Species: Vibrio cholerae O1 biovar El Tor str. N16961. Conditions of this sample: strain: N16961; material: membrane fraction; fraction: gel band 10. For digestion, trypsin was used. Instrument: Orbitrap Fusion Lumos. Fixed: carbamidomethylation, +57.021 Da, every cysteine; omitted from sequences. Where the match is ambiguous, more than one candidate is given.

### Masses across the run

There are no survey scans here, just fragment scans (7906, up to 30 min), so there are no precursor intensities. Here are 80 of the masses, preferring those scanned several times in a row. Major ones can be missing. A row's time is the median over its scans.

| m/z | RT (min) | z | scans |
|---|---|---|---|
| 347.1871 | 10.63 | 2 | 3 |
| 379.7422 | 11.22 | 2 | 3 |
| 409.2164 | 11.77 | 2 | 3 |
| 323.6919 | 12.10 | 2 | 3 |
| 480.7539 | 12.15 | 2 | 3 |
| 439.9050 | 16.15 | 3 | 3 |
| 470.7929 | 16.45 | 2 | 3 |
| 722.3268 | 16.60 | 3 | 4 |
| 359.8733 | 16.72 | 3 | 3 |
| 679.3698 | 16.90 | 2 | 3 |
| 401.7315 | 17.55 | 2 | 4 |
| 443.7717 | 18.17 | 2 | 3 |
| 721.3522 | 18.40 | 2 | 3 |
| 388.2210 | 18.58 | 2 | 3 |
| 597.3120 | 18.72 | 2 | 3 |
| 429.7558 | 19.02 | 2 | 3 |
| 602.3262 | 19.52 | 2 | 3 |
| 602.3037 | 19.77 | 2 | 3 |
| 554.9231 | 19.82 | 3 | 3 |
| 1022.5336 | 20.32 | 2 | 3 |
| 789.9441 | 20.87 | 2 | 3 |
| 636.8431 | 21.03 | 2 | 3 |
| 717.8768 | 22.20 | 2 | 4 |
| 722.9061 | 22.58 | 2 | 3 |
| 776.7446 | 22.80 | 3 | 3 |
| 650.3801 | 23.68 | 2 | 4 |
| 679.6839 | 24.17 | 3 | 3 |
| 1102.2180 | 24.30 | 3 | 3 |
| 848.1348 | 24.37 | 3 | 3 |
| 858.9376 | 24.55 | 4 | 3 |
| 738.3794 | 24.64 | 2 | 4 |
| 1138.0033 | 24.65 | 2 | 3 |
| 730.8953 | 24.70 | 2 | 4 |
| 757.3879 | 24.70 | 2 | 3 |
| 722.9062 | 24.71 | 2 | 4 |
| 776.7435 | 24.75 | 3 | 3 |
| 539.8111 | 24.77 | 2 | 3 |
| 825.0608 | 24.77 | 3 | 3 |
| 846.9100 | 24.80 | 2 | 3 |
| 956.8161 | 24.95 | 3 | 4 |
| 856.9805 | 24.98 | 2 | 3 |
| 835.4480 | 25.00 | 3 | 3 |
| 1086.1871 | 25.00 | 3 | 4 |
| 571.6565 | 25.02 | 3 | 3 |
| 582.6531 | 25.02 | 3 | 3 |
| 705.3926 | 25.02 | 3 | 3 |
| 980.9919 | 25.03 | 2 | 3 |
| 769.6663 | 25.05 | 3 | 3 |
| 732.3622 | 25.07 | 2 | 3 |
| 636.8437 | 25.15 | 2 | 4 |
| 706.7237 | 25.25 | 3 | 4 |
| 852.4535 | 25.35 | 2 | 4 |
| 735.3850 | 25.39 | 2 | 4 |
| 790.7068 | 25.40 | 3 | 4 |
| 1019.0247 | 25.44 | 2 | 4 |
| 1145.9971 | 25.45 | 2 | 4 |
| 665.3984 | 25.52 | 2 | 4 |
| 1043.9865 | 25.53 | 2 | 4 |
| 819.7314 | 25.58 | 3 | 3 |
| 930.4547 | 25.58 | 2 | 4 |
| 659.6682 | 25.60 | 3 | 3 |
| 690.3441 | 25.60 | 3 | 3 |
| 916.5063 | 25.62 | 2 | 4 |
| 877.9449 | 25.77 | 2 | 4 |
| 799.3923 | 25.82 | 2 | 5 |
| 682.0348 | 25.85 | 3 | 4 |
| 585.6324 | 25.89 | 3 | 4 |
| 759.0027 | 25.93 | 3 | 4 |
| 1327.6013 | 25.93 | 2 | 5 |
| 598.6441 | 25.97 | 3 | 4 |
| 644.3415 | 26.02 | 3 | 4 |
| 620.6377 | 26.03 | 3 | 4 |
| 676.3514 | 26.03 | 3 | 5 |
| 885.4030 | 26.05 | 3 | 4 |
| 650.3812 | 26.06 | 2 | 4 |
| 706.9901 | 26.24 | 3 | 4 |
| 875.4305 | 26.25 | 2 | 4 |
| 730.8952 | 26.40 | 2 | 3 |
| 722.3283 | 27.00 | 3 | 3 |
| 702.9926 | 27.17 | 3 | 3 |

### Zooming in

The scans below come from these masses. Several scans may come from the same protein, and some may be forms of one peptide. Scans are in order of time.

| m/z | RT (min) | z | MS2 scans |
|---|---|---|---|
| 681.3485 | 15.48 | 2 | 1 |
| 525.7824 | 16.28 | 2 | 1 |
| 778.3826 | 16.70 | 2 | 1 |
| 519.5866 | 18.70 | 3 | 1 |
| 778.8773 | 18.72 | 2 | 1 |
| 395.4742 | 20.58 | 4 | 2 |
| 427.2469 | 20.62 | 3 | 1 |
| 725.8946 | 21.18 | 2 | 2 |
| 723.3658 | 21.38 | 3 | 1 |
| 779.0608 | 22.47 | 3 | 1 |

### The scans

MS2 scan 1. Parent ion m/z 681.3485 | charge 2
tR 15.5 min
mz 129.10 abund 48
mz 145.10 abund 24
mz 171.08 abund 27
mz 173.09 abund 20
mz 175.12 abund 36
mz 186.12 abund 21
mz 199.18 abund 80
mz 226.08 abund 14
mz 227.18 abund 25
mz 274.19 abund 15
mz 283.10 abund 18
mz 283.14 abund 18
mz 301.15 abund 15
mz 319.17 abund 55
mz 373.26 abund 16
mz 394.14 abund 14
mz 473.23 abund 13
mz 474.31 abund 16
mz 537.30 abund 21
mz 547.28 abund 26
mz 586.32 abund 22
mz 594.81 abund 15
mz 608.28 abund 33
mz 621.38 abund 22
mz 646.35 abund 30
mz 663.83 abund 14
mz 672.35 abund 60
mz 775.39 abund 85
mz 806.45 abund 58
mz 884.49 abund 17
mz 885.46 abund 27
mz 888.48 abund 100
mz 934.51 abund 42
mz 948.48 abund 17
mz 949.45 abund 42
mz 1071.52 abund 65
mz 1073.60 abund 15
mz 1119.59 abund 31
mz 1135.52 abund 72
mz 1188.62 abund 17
Explained peaks:
| m/z | ion |
|---|---|
| 175.12 | y1 |
| 226.08 | b2-NH3 |
| 274.19 | y2 |
| 283.10 | b3-NH3 |
| 373.26 | y3 |
| 474.31 | y4 |
| 621.38 | y5 |
| 672.35 | precursor-H2O²⁺ |
| 806.45 | y7 |
| 934.51 | y8 |
| 1119.59 | y10 |
Potential peptides:
  QNGQQGQFTVVR (secure, 99%)
From: UDP-N-acetylmuramate--L-alanine ligase (murC, Q9KPG8)
Further peaks fit a co-eluting peptide: TADGKIEVLDGSR, charge 2, m/z 680.86; its peaks: b2 173.09, y3 319.17, b5 473.23, y5 547.28, b6 586.32, y6 646.35, y7 775.39, y8 888.48, y10 1073.60

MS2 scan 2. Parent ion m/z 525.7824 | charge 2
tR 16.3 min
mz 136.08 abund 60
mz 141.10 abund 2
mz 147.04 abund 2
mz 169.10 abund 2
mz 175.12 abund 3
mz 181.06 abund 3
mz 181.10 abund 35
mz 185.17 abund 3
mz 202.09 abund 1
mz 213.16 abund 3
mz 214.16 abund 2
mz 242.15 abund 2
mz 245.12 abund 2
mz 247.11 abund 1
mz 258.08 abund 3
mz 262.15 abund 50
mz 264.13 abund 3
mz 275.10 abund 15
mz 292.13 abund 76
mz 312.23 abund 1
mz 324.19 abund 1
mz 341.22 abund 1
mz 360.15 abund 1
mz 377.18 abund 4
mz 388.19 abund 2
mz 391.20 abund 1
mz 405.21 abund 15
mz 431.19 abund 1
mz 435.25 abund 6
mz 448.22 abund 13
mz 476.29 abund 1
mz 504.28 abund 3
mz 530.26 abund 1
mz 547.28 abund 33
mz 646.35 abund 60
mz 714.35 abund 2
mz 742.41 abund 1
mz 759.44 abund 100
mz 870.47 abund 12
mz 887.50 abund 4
Explained peaks:
| m/z | ion |
|---|---|
| 136.08 | Imm-Y |
| 175.12 | y1 |
| 185.17 | internal IV-CO |
| 213.16 | internal IV |
| 214.16 | internal QI-CO |
| 242.15 | internal QI |
| 245.12 | y2-NH3 |
| 262.15 | y2 |
| 264.13 | a2 |
| 275.10 | b2-NH3 |
| 292.13 | b2 |
| 312.23 | internal IVV |
| 341.22 | internal QIV |
| 360.15 | y3-NH3 |
| 377.18 | y3 |
| 388.19 | b3-NH3 |
| 405.21 | b3 |
| 431.19 | y4-NH3 |
| 435.25 | y8-H2O²⁺ |
| 448.22 | y4 |
| 476.29 | a4 |
| 504.28 | b4 |
| 530.26 | y5-NH3 |
| 547.28 | y5 |
| 646.35 | y6 |
| 742.41 | y7-NH3 |
| 759.44 | y7 |
| 870.47 | y8-NH3 |
| 887.50 | y8 |
Potential peptides:
  YQIVVADSR (secure, 99%)
From: Small ribosomal subunit protein bS16 (rpsP, Q9KUG0)

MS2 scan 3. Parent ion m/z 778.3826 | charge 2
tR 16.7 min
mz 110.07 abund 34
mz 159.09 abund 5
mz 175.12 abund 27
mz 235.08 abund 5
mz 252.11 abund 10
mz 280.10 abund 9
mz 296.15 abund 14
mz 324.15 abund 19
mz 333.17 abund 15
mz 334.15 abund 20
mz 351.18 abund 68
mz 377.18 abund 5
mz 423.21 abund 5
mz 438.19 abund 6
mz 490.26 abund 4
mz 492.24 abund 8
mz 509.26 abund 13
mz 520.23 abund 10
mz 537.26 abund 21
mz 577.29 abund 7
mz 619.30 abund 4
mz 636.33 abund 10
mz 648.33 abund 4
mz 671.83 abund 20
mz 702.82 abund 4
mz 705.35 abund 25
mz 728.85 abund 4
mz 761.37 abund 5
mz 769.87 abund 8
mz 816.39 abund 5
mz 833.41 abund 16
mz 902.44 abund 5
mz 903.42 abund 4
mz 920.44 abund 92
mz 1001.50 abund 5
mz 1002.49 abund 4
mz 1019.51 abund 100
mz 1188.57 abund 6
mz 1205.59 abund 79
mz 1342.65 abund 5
Explained peaks:
| m/z | ion |
|---|---|
| 110.07 | Imm-H |
| 159.09 | Imm-W |
| 175.12 | y1 |
| 252.11 | internal NH |
| 296.15 | internal HW-CO |
| 324.15 | internal HW |
| 333.17 | b3-H2O |
| 334.15 | b3-NH3 |
| 351.18 | b3 |
| 377.18 | y3 |
| 423.21 | internal HWV |
| 438.19 | internal NHW |
| 490.26 | y4 |
| 509.26 | a4 |
| 520.23 | b4-NH3 |
| 537.26 | b4 |
| 577.29 | y5 |
| 619.30 | b5-NH3 |
| 636.33 | b5 |
| 648.33 | y6 |
| 671.83 | y12²⁺ |
| 705.35 | y7 |
| 728.85 | y13²⁺ |
| 769.87 | precursor-NH3²⁺ |
| 816.39 | y8-NH3 |
| 833.41 | y8 |
| 902.44 | y9-H2O |
| 903.42 | y9-NH3 |
| 920.44 | y9 |
| 1001.50 | y10-H2O |
| 1002.49 | y10-NH3 |
| 1019.51 | y10 |
| 1188.57 | y11-NH3 |
| 1205.59 | y11 |
| 1342.65 | y12 |
Potential peptides:
  VNHWVSQGASLSDR (secure, 99%)
From: Small ribosomal subunit protein bS16 (rpsP, Q9KUG0)

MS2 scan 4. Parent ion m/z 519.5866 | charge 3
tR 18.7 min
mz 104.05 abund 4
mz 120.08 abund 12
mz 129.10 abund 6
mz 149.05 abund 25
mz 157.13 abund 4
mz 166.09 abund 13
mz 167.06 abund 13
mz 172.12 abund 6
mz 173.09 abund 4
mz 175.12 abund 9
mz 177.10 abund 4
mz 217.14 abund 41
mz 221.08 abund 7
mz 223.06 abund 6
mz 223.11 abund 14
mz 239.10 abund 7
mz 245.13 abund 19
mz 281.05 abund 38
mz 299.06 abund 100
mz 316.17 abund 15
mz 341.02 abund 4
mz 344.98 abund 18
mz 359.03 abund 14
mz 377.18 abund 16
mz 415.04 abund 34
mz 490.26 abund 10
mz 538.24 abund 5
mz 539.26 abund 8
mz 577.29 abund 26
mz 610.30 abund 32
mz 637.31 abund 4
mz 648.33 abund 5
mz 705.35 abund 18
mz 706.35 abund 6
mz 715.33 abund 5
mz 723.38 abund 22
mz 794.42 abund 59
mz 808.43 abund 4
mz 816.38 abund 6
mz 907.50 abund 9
Compared with scan 3, the neutral mass is about 0.99 Da heavier. Shared peaks include that scan's y1, y3, y4, y5, y6 and y7. Shifted by that mass: scan 3's b4 to 538.24, b5 to 637.31.
Explained peaks:
| m/z | ion |
|---|---|
| 175.12 | y1 |
| 377.18 | y3 |
| 490.26 | y4 |
| 538.24 | b4 |
| 577.29 | y5 |
| 637.31 | b5 |
| 648.33 | y6 |
| 705.35 | y7 |
| 816.38 | y8-NH3 |
Potential peptides:
  VN(+0.98)HWVSQGASLSDR (probable, 95%)
From: Small ribosomal subunit protein bS16 (rpsP, Q9KUG0)

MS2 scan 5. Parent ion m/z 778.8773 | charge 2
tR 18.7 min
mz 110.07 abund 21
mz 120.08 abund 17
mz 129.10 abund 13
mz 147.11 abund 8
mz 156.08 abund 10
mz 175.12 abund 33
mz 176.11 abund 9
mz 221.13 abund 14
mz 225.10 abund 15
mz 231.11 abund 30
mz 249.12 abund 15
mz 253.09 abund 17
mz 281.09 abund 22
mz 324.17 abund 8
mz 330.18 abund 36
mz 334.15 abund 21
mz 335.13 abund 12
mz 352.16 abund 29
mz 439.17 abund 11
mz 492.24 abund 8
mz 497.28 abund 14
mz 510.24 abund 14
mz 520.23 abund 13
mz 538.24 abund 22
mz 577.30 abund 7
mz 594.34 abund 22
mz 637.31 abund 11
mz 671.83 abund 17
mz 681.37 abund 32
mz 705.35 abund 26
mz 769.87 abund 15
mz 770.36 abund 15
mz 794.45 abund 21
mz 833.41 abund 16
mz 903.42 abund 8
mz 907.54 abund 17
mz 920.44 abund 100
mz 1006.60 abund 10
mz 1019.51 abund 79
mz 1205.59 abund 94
The same neutral mass as scan 4, in a different charge state and at about the same time. Shared peaks include scan 4's b4, b5, y1, y5 and y7.
Explained peaks:
| m/z | ion |
|---|---|
| 110.07 | Imm-H |
| 175.12 | y1 |
| 225.10 | internal N(+0.98)H-CO |
| 253.09 | internal N(+0.98)H |
| 324.17 | a3 |
| 334.15 | b3-H2O |
| 335.13 | b3-NH3 |
| 352.16 | b3 |
| 510.24 | a4 |
| 520.23 | b4-H2O |
| 538.24 | b4 |
| 577.30 | y5 |
| 637.31 | b5 |
| 671.83 | y12²⁺ |
| 705.35 | y7 |
| 769.87 | precursor-H2O²⁺ |
| 770.36 | precursor-NH3²⁺ |
| 833.41 | y8 |
| 903.42 | y9-NH3 |
| 920.44 | y9 |
| 1019.51 | y10 |
| 1205.59 | y11 |
Potential peptides:
  VN(+0.98)HWVSQGASLSDR (probable, 95%)
From: Small ribosomal subunit protein bS16 (rpsP, Q9KUG0)

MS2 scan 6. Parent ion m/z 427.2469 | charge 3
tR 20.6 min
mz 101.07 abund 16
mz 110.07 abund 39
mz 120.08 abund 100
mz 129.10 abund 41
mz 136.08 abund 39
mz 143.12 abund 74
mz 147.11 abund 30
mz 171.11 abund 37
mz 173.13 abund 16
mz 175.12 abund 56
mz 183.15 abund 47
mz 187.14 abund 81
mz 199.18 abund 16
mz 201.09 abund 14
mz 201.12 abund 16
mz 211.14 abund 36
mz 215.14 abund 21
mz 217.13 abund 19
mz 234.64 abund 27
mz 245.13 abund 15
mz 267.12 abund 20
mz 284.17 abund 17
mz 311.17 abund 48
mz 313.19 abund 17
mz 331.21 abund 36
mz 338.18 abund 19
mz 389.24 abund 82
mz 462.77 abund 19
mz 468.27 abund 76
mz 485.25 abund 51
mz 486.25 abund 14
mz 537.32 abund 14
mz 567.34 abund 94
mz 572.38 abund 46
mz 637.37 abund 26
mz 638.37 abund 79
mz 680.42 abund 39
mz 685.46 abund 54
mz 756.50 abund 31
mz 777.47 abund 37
Explained peaks:
| m/z | ion |
|---|---|
| 101.07 | a1 |
| 110.07 | Imm-H |
| 120.08 | Imm-F |
| 143.12 | internal GI-CO |
| 171.11 | internal GI |
| 175.12 | y1 |
| 183.15 | internal PI-CO |
| 211.14 | internal PI |
| 217.13 | internal FP-CO |
| 234.64 | y4²⁺ |
| 245.13 | internal FP |
| 284.17 | y5²⁺ |
| 331.21 | y3 |
| 338.18 | b4-H2O |
| 389.24 | y7²⁺ |
| 462.77 | y8²⁺ |
| 468.27 | y4 |
| 485.25 | b5-H2O |
| 567.34 | y5 |
| 680.42 | y6 |
| 777.47 | y7 |
Potential peptides:
  QGGIFPIVHGVR (secure, 99%)
From: Cyclic nucleotide-binding domain-containing protein (VC_0300, Q9KV57)

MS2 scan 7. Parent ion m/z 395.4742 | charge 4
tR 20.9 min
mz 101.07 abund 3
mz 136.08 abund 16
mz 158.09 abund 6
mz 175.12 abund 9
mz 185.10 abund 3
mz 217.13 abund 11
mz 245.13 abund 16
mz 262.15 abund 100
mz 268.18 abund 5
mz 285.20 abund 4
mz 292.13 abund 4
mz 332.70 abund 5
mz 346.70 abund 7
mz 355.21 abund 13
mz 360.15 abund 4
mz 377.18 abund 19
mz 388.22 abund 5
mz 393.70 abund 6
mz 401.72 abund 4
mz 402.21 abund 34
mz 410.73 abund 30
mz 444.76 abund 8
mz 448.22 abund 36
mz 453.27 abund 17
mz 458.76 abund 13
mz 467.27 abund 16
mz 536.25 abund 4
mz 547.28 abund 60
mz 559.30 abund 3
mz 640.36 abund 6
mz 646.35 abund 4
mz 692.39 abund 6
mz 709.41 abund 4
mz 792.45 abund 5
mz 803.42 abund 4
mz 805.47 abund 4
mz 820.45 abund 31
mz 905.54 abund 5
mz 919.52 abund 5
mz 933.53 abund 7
Against scan 2, the neutral mass is about 528.32 Da heavier. The peaks in common include that scan's y1, y2, y3, y4, y5 and y6. Shifted by that mass: scan 2's b2 to 820.45 (b6 here), b3 to 933.53 (b7 here).
Explained peaks:
| m/z | ion |
|---|---|
| 101.07 | Imm-Q |
| 136.08 | Imm-Y |
| 158.09 | y1-NH3 |
| 175.12 | y1 |
| 245.13 | y2-NH3 |
| 262.15 | y2 |
| 268.18 | b2-NH3 |
| 285.20 | b2 |
| 292.13 | internal YQ |
| 346.70 | b5²⁺ |
| 360.15 | y3-NH3 |
| 377.18 | y3 |
| 401.72 | b6-H2O²⁺ |
| 402.21 | b6-NH3²⁺ |
| 410.73 | b6²⁺ |
| 448.22 | y4 |
| 458.76 | b7-NH3²⁺ |
| 467.27 | b7²⁺ |
| 536.25 | internal PFYQ |
| 547.28 | y5 |
| 646.35 | y6 |
| 692.39 | b5 |
| 792.45 | a6 |
| 803.42 | b6-NH3 |
| 820.45 | b6 |
| 905.54 | a7 |
| 933.53 | b7 |
Potential peptides:
  KRPFYQIVVADSR (secure, 99%)
From: Small ribosomal subunit protein bS16 (rpsP, Q9KUG0)

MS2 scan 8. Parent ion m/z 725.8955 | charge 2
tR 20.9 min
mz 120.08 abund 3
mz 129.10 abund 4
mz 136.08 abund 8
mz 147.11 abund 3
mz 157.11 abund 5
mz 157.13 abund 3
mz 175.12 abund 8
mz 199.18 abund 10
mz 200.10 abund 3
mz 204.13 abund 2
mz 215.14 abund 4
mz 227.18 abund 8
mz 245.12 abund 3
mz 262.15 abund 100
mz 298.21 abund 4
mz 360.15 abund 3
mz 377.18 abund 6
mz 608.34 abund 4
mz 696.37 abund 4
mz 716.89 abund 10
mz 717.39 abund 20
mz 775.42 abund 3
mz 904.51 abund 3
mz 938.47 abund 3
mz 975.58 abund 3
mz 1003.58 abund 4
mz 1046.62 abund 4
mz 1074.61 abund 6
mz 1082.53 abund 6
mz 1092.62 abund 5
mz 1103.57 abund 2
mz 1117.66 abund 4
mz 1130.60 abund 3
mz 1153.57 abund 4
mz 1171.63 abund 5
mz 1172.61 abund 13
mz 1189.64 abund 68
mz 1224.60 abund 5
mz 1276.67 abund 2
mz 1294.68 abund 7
Relative to scan 7, the neutral mass is about 128.09 Da lighter. The peaks in common include scan 7's y1, y2 and y3.
Explained peaks:
| m/z | ion |
|---|---|
| 120.08 | Imm-F |
| 136.08 | Imm-Y |
| 157.11 | y1-H2O |
| 175.12 | y1 |
| 245.12 | y2-NH3 |
| 262.15 | y2 |
| 360.15 | y3-NH3 |
| 377.18 | y3 |
| 716.89 | precursor-H2O²⁺ |
| 717.39 | precursor-NH3²⁺ |
| 904.51 | b7 |
| 975.58 | a8 |
| 1003.58 | b8 |
| 1046.62 | a9 |
| 1074.61 | b9 |
| 1171.63 | b10-H2O |
| 1172.61 | b10-NH3 |
| 1189.64 | b10 |
| 1276.67 | b11 |
| 1294.68 | y11 |
Potential peptides:
  RPFYQIVVADSR (secure, 99%)
From: Small ribosomal subunit protein bS16 (rpsP, Q9KUG0)

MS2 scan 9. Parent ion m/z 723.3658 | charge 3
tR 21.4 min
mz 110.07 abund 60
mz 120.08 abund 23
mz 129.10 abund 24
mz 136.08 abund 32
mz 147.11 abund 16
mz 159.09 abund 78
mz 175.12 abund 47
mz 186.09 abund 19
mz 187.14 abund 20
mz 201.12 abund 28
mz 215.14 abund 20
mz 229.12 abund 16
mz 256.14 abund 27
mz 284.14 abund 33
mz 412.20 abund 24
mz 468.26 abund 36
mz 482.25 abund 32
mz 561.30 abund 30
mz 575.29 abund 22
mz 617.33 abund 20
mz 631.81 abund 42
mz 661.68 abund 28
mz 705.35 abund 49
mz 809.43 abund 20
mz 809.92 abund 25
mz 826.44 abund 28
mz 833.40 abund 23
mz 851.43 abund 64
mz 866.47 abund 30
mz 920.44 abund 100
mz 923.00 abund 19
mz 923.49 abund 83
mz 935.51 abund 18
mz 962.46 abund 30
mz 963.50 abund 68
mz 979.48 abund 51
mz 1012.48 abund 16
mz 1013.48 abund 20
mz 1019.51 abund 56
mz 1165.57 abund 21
Relative to scan 3, the neutral mass is about 612.32 Da heavier. Shared peaks include that scan's y1, y7, y8, y9 and y10. Shifted by that mass: scan 3's b3 to 963.50 (b8 here).
Explained peaks:
| m/z | ion |
|---|---|
| 110.07 | Imm-H |
| 159.09 | Imm-W |
| 175.12 | y1 |
| 186.09 | internal QG |
| 201.12 | a2 |
| 229.12 | b2 |
| 482.25 | b8²⁺ |
| 575.29 | b9²⁺ |
| 705.35 | y7 |
| 826.44 | b7 |
| 833.40 | y8 |
| 920.44 | y9 |
| 935.51 | a8 |
| 963.50 | b8 |
| 1019.51 | y10 |
Potential peptides:
  LDLDRVNHWVSQGASLSDR (probable, 90%)
From: Small ribosomal subunit protein bS16 (rpsP, Q9KUG0)

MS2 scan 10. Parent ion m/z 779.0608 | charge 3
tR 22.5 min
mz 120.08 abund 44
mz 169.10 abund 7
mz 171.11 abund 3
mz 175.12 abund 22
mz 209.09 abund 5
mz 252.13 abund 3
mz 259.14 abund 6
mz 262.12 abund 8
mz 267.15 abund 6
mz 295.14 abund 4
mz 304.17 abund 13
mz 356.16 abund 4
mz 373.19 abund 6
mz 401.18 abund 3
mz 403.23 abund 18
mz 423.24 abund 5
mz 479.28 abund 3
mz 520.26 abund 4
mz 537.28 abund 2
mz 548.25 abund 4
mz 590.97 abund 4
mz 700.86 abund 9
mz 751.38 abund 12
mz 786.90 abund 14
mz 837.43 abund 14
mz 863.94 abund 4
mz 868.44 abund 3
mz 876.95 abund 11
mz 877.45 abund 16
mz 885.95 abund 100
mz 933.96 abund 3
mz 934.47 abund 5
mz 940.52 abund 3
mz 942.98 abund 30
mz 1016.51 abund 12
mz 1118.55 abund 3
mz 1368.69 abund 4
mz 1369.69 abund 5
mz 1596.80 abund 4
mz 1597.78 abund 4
Explained peaks:
| m/z | ion |
|---|---|
| 120.08 | Imm-F |
| 171.11 | internal GL |
| 175.12 | y1 |
| 262.12 | internal FN |
| 267.15 | internal FF-CO |
| 295.14 | internal FF |
| 304.17 | b3 |
| 403.23 | y3 |
| 479.28 | y8²⁺ |
| 548.25 | b5-NH3 |
| 700.86 | y12²⁺ |
| 751.38 | y13²⁺ |
| 786.90 | y14²⁺ |
| 837.43 | y15²⁺ |
| 876.95 | y16-H2O²⁺ |
| 877.45 | y16-NH3²⁺ |
| 885.95 | y16²⁺ |
| 933.96 | y17-H2O²⁺ |
| 934.47 | y17-H2O²⁺ isotope |
| 940.52 | y8-NH3 |
| 942.98 | y17²⁺ |
| 1016.51 | y18²⁺ |
| 1118.55 | y20²⁺ |
Potential peptides:
  VGFFNPTATGQEEGLRLDLDR (secure, 99%)
From: Small ribosomal subunit protein bS16 (rpsP, Q9KUG0)

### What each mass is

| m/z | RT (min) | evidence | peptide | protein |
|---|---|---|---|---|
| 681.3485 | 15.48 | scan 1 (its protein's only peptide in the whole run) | QNGQQGQFTVVR | murC (rests on one peptide) |
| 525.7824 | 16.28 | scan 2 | YQIVVADSR | rpsP |
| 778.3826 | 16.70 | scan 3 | VNHWVSQGASLSDR | rpsP |
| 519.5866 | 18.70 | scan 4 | VN(+0.98)HWVSQGASLSDR | rpsP |
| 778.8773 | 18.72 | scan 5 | VN(+0.98)HWVSQGASLSDR | rpsP |
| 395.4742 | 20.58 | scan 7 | KRPFYQIVVADSR | rpsP |
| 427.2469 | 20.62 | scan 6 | QGGIFPIVHGVR | Cyclic nucleotide-binding domain-containing protein (Q9KV57) |
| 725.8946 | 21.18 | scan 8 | RPFYQIVVADSR | rpsP |
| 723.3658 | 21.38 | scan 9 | LDLDRVNHWVSQGASLSDR | rpsP |
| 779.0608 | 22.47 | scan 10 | VGFFNPTATGQEEGLRLDLDR | rpsP |

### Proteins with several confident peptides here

- Scans 2, 3, 4, 5, 7, 8, 9 and 10: 6 peptides of Small ribosomal subunit protein bS16 (rpsP, Q9KUG0). These scans cover residues 13-25 and 36-70 of its 82 residues.